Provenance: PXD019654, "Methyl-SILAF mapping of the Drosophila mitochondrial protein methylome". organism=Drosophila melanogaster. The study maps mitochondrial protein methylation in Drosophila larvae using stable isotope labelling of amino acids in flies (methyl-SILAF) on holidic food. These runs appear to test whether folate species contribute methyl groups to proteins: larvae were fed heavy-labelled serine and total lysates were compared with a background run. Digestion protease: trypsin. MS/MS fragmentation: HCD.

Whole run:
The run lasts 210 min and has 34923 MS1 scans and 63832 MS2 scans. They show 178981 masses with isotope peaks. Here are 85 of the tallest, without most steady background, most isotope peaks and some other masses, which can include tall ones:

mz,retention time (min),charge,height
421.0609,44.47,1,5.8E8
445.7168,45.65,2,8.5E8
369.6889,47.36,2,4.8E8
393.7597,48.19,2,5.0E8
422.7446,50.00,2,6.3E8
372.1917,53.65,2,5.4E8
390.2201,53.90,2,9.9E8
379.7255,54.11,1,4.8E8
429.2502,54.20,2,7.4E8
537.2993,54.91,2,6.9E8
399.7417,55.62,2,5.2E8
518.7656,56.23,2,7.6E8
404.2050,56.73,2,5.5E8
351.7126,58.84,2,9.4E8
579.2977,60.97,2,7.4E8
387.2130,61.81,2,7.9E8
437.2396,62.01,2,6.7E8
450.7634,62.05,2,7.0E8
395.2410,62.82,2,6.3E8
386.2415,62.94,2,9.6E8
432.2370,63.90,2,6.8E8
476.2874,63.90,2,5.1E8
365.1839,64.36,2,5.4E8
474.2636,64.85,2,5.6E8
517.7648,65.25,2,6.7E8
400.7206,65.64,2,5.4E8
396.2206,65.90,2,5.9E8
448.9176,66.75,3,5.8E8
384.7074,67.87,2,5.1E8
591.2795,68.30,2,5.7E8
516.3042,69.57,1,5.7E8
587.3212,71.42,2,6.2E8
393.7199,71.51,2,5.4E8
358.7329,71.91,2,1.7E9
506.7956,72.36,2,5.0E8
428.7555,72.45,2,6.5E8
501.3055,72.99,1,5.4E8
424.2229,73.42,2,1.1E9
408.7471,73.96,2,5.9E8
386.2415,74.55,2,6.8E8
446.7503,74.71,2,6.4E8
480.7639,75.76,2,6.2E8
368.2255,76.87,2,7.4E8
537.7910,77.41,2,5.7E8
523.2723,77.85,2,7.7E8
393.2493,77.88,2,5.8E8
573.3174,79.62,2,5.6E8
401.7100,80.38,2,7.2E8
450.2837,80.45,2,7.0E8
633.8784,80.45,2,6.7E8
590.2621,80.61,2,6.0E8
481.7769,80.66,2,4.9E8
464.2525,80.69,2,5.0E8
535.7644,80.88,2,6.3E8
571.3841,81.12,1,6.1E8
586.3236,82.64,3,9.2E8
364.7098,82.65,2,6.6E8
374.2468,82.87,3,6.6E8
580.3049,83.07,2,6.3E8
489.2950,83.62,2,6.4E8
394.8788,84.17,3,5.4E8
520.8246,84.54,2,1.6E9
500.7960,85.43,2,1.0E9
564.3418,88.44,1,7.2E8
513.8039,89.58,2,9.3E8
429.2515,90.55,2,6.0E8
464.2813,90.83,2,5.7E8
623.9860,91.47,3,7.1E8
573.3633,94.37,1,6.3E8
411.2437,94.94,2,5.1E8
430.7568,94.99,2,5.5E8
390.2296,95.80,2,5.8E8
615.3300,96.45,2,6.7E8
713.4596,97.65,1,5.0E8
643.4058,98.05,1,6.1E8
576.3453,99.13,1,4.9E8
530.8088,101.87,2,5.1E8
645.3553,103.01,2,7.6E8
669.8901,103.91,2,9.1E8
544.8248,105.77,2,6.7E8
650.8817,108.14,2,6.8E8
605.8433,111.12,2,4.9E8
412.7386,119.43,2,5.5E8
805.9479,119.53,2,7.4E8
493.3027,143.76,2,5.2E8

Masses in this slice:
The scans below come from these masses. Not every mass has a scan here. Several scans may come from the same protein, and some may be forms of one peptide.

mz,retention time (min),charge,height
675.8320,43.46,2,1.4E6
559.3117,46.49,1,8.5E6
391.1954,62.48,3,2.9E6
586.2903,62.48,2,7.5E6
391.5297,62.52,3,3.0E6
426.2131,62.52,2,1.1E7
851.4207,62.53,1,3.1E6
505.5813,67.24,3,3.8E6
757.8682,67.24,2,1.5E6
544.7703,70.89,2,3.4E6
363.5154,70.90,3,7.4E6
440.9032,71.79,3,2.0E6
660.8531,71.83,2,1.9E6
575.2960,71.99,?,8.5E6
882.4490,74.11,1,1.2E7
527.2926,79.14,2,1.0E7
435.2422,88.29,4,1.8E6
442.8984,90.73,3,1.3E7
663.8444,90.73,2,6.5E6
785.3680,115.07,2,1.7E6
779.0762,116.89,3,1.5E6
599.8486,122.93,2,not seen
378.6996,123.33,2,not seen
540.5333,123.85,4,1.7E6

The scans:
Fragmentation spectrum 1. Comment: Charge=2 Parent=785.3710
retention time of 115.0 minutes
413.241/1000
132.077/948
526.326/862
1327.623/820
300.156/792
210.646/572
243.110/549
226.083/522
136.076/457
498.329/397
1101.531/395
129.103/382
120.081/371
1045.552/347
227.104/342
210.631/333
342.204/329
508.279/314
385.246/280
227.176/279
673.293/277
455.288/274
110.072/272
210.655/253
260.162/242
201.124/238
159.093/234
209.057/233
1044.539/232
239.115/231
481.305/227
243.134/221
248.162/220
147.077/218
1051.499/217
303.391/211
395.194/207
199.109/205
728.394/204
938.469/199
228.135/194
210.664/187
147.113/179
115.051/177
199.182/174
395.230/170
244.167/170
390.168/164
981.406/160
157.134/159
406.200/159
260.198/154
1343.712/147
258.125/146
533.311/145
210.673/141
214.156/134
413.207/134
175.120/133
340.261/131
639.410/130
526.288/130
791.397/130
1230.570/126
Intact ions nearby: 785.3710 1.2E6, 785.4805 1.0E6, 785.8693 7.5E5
Call: NQPEYFEEWVTK [almost certain]
From: GEO10187p1 (Dmel\CG14483, Q4QPR8)
What each peak is: Imm-F 120.081, y1-H2O 129.103, Imm-Y 136.076, y1 147.113, Imm-W 159.093, b2-NH3 226.083, b2 243.110, y2 248.162, int. PEY 390.168, y4 533.311, y6 791.397, y7 938.469, y8 1101.531, y9 1230.570, y10 1327.623

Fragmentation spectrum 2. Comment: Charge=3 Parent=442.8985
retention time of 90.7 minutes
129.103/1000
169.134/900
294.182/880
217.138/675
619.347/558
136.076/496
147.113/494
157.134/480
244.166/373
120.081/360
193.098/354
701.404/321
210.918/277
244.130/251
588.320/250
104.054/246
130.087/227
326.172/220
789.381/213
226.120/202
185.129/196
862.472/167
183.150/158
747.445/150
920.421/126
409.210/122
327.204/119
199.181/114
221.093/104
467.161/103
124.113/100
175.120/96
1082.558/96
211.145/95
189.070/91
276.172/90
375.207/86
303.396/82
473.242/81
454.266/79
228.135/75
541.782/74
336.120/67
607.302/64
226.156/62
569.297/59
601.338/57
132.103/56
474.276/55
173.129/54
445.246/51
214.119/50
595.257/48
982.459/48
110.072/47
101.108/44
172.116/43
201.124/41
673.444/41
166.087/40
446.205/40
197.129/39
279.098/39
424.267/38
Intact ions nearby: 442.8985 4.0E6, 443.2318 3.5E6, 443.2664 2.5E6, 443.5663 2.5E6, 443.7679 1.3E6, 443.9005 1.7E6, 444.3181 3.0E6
Call: IMGYDKPIDFK [almost certain]
From: Transmembrane protein 70 homolog, mitochondrial (Tmem70, Q95SS8)
What each peak is: Imm-K 101.108, Imm-M 104.054, Imm-F 120.081, y1-H2O 129.103, y1-NH3 130.087, Imm-Y 136.076, y1 147.113, a2 217.138, y2-H2O 276.172, y2 294.182, int. PID 326.172, int. GYD 336.120, y3 409.210, int. DKPI 454.266, int. MGYD 467.161, int. PIDF 473.242, y9++ 541.782, y5-H2O 601.338, y10++ 607.302, y5 619.347, y6 747.445, y7 862.472, y9 1082.558

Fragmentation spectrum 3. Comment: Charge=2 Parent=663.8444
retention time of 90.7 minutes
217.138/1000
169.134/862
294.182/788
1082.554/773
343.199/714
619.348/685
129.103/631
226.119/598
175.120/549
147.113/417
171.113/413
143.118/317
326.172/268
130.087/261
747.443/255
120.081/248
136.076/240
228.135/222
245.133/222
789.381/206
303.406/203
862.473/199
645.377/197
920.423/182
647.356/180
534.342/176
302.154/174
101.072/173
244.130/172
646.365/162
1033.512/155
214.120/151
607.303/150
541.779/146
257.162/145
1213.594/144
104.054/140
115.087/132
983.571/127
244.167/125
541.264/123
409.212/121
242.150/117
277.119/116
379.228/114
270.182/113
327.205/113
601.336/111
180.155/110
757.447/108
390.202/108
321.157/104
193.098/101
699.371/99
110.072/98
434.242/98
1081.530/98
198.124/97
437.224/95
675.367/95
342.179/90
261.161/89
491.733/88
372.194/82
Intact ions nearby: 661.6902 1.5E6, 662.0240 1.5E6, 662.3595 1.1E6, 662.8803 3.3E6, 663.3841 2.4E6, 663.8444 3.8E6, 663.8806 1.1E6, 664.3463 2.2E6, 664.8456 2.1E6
The same neutral mass as scan 2, in a different charge state and at about the same time. The peaks in common include scan 2's y2, y3, y5, y6, y7, y9, y9++ and y10++.
Call: IMGYDKPIDFK [almost certain]
From: Transmembrane protein 70 homolog, mitochondrial (Tmem70, Q95SS8)
What each peak is: Imm-M 104.054, Imm-F 120.081, y1-H2O 129.103, y1-NH3 130.087, Imm-Y 136.076, y1 147.113, a2 217.138, int. DK 244.130, b2 245.133, y2 294.182, b3 302.154, int. PID 326.172, y3 409.212, y9++ 541.779, y5-H2O 601.336, y10++ 607.303, y5 619.348, y6 747.443, y7 862.473, b9 1033.512, y9 1082.554, y10 1213.594

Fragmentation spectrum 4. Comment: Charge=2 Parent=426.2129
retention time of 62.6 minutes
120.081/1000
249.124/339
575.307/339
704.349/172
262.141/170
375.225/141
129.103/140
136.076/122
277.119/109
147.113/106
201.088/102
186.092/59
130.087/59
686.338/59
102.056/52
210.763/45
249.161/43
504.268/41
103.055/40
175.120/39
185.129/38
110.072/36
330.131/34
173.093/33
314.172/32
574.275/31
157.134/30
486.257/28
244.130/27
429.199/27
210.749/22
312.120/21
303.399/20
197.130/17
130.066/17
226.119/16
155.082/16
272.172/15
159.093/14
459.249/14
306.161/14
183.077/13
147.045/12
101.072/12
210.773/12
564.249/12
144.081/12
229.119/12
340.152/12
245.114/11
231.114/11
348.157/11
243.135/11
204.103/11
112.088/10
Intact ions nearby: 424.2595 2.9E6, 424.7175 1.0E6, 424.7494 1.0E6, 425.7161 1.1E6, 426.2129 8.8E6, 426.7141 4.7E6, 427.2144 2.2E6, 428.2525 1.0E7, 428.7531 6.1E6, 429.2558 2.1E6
Call: FEAELDK [almost certain]
From: Transmembrane protein 11 homolog, mitochondrial (Pmi, Q8IQ56)
What each peak is: Imm-E 102.056, Imm-F 120.081, y1-H2O 129.103, y1-NH3 130.087, y1 147.113, int. EA-CO 173.093, int. EA-H2O 183.077, int. EA 201.088, int. LD 229.119, int. EL 243.135, y2-H2O 244.130, y2-NH3 245.114, a2 249.124, y2 262.141, b2 277.119, int. EAE-H2O 312.120, int. AEL 314.172, int. EAE 330.131, b3 348.157, y3 375.225, int. AELD 429.199, y4-H2O 486.257, y4 504.268, y5 575.307, y6-H2O 686.338, y6 704.349

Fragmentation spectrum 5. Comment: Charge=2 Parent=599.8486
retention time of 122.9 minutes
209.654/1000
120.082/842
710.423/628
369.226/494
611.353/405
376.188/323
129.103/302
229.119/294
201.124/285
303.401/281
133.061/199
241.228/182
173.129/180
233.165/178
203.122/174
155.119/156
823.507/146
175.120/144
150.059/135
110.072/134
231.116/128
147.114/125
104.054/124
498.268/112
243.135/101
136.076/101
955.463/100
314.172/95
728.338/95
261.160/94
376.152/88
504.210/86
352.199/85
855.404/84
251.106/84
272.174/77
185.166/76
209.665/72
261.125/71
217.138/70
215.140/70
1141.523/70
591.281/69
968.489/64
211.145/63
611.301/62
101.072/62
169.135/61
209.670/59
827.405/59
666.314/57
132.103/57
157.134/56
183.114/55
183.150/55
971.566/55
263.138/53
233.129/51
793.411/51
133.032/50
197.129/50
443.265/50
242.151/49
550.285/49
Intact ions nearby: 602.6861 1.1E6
Call: LDFIVIEPPR [almost certain]
From: Transmembrane protein 11 homolog, mitochondrial (Pmi, Q8IQ56)
What each peak is: Imm-F 120.082, y1 175.120, a2 201.124, b2 229.119, y2 272.174, y3-NH3 352.199, y3 369.226, b3 376.188, y4 498.268, y5 611.353, y6 710.423, y7 823.507

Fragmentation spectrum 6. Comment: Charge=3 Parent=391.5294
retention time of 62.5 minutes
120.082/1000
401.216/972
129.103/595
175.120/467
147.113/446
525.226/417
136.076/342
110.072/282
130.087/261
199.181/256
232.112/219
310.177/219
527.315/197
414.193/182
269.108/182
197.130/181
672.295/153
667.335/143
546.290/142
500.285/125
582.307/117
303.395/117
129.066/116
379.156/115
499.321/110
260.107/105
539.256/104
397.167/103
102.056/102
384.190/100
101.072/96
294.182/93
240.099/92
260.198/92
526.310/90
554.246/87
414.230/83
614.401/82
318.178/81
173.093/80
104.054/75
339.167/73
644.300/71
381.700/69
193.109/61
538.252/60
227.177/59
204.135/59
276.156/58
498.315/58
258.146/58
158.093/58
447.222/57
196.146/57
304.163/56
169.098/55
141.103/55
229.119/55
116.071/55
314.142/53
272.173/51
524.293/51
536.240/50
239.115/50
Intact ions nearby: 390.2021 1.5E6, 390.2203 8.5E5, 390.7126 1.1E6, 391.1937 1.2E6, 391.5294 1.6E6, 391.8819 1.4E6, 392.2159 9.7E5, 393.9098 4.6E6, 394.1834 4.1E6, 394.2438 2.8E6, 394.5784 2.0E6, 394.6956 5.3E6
Call: HMQQFVPER at M+1 [almost certain]
From: Distal membrane arm assembly component 2 (Dmac2, Q9VPC1)
What each peak is: Imm-Q 101.072, Imm-E 102.056, Imm-M 104.054, Imm-H 110.072, Imm-F 120.082, y1-NH3 158.093, y1 175.120, int. VP 197.130, int. MQ-CO 232.112, int. MQ 260.107, b2 269.108, y2 304.163, b3-H2O 379.156, y3-NH3 384.190, b3 397.167, y3 401.216, y4 500.285, b4 525.226, a5 644.300, b5 672.295

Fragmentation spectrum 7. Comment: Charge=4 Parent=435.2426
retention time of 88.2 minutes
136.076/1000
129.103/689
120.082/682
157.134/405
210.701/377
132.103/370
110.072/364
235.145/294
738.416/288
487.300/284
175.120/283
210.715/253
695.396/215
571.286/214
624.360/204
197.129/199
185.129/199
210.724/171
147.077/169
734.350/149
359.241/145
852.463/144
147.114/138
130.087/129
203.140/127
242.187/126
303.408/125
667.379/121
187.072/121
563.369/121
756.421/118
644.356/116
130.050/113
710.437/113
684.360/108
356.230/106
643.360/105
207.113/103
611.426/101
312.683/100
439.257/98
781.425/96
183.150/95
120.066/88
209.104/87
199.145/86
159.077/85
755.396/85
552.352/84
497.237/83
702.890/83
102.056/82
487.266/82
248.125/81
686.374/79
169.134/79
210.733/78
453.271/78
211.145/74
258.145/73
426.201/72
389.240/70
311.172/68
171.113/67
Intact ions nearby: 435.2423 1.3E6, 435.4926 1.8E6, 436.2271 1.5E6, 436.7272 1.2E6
Call: VYALDRDPLAHQLAR [almost certain]
From: Probable methyltransferase-like protein 15 homolog (CG14683, Q9VGY5)
What each peak is: Imm-H 110.072, Imm-Y 136.076, y1 175.120, a2 235.145, y5++ 312.683, y3 359.241, y8++ 453.271, y4 487.300, y5 624.360, y6 695.396, y12++ 702.890, y13++ 738.416

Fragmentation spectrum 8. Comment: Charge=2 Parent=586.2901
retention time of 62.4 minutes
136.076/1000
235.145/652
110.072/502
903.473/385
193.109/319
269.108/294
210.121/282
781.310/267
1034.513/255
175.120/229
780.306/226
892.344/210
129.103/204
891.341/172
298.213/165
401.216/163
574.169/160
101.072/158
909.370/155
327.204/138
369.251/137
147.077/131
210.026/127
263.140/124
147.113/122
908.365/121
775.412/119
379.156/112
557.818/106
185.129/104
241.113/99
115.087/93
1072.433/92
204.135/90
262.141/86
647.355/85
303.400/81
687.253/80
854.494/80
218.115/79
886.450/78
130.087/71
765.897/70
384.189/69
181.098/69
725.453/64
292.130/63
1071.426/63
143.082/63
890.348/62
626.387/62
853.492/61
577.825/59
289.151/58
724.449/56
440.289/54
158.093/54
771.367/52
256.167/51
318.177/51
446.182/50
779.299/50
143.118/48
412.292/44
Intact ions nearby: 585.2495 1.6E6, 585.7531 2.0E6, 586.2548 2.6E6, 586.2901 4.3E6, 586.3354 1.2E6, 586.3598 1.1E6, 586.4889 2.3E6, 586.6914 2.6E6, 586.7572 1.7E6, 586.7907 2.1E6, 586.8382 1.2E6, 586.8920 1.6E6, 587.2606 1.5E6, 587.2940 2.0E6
Call: HMQQFVPER [almost certain]
From: Distal membrane arm assembly component 2 (Dmac2, Q9VPC1)
What each peak is: Imm-Q 101.072, Imm-H 110.072, y1-NH3 158.093, y1 175.120, a2 241.113, b2 269.108, b3-H2O 379.156, y3-NH3 384.189, y3 401.216, y5 647.355, b6 771.367, y6 775.412, y7-NH3 886.450, y7 903.473, y8 1034.513

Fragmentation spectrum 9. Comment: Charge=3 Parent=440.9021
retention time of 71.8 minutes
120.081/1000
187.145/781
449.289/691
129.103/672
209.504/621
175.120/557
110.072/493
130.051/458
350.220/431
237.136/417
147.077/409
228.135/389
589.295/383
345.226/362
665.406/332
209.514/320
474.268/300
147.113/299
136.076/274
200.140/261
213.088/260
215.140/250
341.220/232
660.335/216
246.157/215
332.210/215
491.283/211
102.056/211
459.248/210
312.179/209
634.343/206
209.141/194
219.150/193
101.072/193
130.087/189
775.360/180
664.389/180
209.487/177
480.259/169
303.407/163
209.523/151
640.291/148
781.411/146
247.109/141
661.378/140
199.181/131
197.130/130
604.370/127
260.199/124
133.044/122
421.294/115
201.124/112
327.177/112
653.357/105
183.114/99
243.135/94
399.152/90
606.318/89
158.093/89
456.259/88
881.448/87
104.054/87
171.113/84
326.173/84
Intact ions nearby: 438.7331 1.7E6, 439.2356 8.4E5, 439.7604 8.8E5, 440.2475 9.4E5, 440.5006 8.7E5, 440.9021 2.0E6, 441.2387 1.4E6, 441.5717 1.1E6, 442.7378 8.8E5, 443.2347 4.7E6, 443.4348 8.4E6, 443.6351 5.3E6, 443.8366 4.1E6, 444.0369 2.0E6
Call: HVIVPDADEVAR [almost certain]
From: Probable methyltransferase-like protein 15 homolog (CG14683, Q9VGY5)
What each peak is: Imm-E 102.056, Imm-H 110.072, y1-NH3 158.093, y1 175.120, a2 209.141, b2 237.136, y2 246.157, b3-H2O 332.210, y3 345.226, b3 350.220, int. PDAD 399.152, a4 421.294, b4 449.289, y4-H2O 456.259, y4 474.268, y5 589.295, y6 660.335, y7 775.360

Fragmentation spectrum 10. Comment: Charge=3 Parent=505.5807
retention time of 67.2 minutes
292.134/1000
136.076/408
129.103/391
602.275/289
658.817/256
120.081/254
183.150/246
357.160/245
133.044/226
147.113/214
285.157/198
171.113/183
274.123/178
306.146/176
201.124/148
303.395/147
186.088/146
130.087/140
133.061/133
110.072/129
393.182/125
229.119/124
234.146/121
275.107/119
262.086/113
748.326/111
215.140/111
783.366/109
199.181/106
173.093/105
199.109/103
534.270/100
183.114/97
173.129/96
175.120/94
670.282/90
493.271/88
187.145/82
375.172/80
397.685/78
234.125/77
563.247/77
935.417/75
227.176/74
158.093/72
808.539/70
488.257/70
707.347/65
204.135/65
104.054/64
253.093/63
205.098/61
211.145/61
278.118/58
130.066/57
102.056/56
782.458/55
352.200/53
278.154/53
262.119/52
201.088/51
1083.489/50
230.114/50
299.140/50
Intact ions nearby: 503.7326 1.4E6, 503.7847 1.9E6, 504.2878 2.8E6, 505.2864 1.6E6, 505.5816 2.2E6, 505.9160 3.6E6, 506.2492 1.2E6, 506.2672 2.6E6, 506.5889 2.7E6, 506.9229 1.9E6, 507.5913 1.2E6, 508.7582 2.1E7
Call: TPIGDRPEDWNSK [almost certain]
From: Distal membrane arm assembly component 2 (Dmac2, Q9VPC1)
What each peak is: Imm-E 102.056, y1-H2O 129.103, y1-NH3 130.087, y1 147.113, a2 171.113, b2 199.109, y2 234.146, y4 534.270, y10++ 602.275, y11++ 658.817, y12++ 707.347

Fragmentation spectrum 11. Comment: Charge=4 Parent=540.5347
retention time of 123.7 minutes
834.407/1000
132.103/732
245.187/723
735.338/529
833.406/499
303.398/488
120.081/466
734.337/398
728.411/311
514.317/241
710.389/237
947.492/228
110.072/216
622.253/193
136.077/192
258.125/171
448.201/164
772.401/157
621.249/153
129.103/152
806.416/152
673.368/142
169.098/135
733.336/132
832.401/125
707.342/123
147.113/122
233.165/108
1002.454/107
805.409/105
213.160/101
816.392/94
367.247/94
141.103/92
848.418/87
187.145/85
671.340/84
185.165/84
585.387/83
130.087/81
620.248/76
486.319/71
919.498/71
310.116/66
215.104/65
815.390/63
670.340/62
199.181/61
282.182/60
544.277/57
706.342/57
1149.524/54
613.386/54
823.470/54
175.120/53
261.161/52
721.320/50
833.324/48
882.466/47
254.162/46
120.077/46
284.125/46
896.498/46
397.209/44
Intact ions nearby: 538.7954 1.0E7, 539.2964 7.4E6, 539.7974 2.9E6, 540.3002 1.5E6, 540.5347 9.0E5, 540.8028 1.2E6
Call: RPLFVDPALFDDPEHYVK at M+1 [almost certain]
From: Transmembrane protein 70 homolog, mitochondrial (Tmem70, Q95SS8)
What each peak is: Imm-H 110.072, Imm-F 120.081, y1-H2O 129.103, y1-NH3 130.087, Imm-Y 136.077, y1 147.113, b3-H2O++ 175.120, b2 254.162, int. PAL 282.182, int. DPA 284.125, b3 367.247, int. DPAL 397.209, a4 486.319, b4 514.317, int. PALFD 544.277, a5 585.387, b5 613.386, b17+++ 671.340, y12-NH3++ 707.342, b6 728.411, y6 772.401, b8 896.498, y8 1002.454, y9 1149.524

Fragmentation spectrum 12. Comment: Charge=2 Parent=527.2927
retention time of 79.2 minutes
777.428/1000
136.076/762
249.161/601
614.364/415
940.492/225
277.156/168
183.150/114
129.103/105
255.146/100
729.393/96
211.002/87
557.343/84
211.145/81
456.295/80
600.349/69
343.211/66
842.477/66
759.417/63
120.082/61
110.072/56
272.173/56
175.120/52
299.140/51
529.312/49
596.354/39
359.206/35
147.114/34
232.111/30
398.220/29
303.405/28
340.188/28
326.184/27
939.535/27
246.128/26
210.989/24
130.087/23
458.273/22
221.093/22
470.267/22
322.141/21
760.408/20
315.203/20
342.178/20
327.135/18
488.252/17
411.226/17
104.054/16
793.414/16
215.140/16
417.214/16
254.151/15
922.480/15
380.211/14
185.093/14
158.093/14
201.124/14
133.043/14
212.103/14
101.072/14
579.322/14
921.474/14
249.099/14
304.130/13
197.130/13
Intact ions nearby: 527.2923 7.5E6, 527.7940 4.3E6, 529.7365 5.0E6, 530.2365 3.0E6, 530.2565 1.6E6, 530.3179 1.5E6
Call: IYYGTLAPR [almost certain]
From: Transmembrane protein 70 homolog, mitochondrial (Tmem70, Q95SS8)
What each peak is: Imm-Y 136.076, y1-NH3 158.093, y1 175.120, int. TL-H2O 197.130, int. TL 215.140, int. YG 221.093, a2 249.161, y2-NH3 255.146, y2 272.173, b2 277.156, int. YY-CO 299.140, int. YGT-H2O 304.130, int. YGT 322.141, y3-NH3 326.184, int. YY 327.135, y3 343.211, y7-H2O++ 380.211, y4 456.295, y5 557.343, y6-H2O 596.354, y6 614.364, y7-H2O 759.417, y7-NH3 760.408, y7 777.428, y8-H2O 922.480, y8 940.492

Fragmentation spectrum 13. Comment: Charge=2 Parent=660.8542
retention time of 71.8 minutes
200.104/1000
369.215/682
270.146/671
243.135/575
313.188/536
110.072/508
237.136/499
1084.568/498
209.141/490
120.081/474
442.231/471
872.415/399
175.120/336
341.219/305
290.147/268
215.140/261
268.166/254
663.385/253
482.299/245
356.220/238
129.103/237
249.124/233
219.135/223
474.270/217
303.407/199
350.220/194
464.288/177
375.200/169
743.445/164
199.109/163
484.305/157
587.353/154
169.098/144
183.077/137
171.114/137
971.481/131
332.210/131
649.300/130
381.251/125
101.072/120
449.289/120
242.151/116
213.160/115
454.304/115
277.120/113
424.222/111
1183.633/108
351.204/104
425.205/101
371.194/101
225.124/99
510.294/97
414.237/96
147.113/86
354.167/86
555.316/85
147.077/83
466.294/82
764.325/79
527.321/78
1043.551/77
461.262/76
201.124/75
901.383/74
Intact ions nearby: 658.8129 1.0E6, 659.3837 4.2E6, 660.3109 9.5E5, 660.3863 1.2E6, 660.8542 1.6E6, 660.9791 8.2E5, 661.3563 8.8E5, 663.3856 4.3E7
Same neutral mass as scan 9, in a different charge state and at about the same time. The peaks in common include that scan's b2, b3, b4, y1 and y4.
Call: HVIVPDADEVAR [almost certain]
From: Probable methyltransferase-like protein 15 homolog (CG14683, Q9VGY5)
What each peak is: Imm-H 110.072, y1 175.120, a2 209.141, b2 237.136, b3-H2O 332.210, b3 350.220, b8++ 424.222, b4 449.289, y4 474.270, y8 872.415, y9 971.481, y10 1084.568, y11 1183.633

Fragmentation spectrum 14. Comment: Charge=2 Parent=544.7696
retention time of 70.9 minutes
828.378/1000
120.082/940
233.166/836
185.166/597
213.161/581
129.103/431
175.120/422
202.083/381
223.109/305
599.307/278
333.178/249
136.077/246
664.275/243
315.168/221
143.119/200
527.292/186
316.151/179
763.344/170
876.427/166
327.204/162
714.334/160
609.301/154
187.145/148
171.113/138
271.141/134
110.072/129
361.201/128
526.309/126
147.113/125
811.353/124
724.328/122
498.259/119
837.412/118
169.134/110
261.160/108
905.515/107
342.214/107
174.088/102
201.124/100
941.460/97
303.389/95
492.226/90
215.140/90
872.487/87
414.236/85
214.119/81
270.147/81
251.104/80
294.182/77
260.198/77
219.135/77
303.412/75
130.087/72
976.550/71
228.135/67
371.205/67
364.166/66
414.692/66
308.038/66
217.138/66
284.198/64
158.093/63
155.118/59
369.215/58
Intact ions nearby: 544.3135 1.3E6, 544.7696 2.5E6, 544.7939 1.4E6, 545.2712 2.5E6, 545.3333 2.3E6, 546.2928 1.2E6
Call: FINDTHWR [almost certain]
From: Distal membrane arm assembly component 2 (Dmac2, Q9VPC1)
What each peak is: Imm-H 110.072, Imm-F 120.082, y1-NH3 158.093, y1 175.120, a2 233.166, b2 261.160, y2 361.201, y6++ 414.692, y3 498.259, y4 599.307, y5 714.334, y6-NH3 811.353, y6 828.378, y7 941.460

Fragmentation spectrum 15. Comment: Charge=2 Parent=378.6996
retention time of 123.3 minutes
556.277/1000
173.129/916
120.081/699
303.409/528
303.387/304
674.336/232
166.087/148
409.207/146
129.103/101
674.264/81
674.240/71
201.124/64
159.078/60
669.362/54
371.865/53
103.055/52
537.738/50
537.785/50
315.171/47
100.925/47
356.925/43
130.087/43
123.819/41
Call: unidentified

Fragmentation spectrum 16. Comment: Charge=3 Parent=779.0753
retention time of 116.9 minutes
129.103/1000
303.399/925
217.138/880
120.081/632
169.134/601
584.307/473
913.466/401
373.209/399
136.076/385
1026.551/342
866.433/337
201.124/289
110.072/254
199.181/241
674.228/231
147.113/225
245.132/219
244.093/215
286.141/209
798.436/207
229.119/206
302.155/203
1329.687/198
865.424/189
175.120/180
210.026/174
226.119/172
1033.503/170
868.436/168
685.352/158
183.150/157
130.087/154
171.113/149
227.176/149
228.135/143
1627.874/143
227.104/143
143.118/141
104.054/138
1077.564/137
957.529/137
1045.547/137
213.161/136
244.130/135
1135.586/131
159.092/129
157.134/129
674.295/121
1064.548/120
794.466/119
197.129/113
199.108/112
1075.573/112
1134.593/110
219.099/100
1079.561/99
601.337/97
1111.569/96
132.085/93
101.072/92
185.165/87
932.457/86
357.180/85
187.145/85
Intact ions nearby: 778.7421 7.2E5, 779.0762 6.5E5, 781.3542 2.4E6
Call: IMGYDKPIDFKLDLTPNPEK at M+1 [almost certain]
From: Transmembrane protein 70 homolog, mitochondrial (Tmem70, Q95SS8)
What each peak is: Imm-M 104.054, Imm-F 120.081, y1-H2O 129.103, y1-NH3 130.087, Imm-Y 136.076, y1 147.113, a2 217.138, y4++ 244.130, b2 245.132, b3 302.155, y3 373.209, y5 584.307, int. PIDFK 601.337, y6 685.352, y7 798.436, y8 913.466, y9 1026.551, b9 1033.503, y18++ 1045.547

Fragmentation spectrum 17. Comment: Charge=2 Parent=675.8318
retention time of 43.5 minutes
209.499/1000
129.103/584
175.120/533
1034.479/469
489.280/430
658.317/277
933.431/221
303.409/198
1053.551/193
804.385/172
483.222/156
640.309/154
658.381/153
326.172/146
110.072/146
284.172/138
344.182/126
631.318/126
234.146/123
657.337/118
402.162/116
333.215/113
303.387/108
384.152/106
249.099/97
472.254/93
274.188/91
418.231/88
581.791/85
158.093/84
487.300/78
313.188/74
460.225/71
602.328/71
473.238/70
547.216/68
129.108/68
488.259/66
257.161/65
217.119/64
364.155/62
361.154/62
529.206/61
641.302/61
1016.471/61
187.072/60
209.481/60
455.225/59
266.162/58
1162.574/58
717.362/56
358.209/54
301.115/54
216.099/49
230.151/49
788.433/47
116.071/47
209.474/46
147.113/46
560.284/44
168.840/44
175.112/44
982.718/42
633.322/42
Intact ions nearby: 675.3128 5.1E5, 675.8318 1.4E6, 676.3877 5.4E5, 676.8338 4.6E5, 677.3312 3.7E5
Call: STKTESDDALQR [almost certain]
From: Transmembrane protein 70 homolog, mitochondrial (Tmem70, Q95SS8)
What each peak is: y1-NH3 158.093, y1 175.120, int. ALQ 313.188, b4 418.231, y4 487.300, y10++ 581.791, y5 602.328, y6 717.362, y7 804.385, y8 933.431, y9-H2O 1016.471, y9 1034.479, y10 1162.574

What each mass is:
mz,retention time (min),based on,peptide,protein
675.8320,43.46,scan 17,STKTESDDALQR,Tmem70
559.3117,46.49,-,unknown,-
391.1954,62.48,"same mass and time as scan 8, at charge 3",HMQQFVPER,Dmac2
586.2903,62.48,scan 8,HMQQFVPER,Dmac2
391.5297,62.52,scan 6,HMQQFVPER at M+1,Dmac2
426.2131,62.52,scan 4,FEAELDK,Pmi
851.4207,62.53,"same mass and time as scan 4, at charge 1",FEAELDK,Pmi
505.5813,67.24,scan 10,TPIGDRPEDWNSK,Dmac2
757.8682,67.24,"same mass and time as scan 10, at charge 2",TPIGDRPEDWNSK,Dmac2
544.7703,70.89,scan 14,FINDTHWR,Dmac2
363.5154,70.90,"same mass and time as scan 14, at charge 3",FINDTHWR,Dmac2
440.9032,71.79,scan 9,HVIVPDADEVAR,CG14683
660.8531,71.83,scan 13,HVIVPDADEVAR,CG14683
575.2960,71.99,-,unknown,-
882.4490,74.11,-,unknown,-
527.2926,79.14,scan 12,IYYGTLAPR,Tmem70
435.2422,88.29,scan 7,VYALDRDPLAHQLAR,CG14683
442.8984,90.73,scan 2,IMGYDKPIDFK,Tmem70
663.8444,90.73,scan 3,IMGYDKPIDFK,Tmem70
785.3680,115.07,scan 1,NQPEYFEEWVTK,GEO10187p1 (Q4QPR8)
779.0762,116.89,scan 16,IMGYDKPIDFKLDLTPNPEK at M+1,Tmem70
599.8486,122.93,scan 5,LDFIVIEPPR,Pmi
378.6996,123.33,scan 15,unknown,-
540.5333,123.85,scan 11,RPLFVDPALFDDPEHYVK at M+1,Tmem70

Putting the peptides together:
- Scans 2, 3, 11, 12, 16 and 17: 5 peptides of Transmembrane protein 70 homolog, mitochondrial (Tmem70, Q95SS8). These scans cover residues 60-80 and 191-228 of its 236 residues.
- Scans 4 and 5: 2 peptides of Transmembrane protein 11 homolog, mitochondrial (Pmi, Q8IQ56). These scans cover residues 31-37 and 43-52 of its 182 residues.
- Scans 6, 8, 10 and 14: 3 peptides of Distal membrane arm assembly component 2 (Dmac2, Q9VPC1). These scans cover residues 59-71, 113-121 and 144-151 of its 284 residues.
- Scans 7, 9 and 13: 2 peptides of Probable methyltransferase-like protein 15 homolog (CG14683, Q9VGY5). These scans cover residues 70-84 and 329-340 of its 356 residues.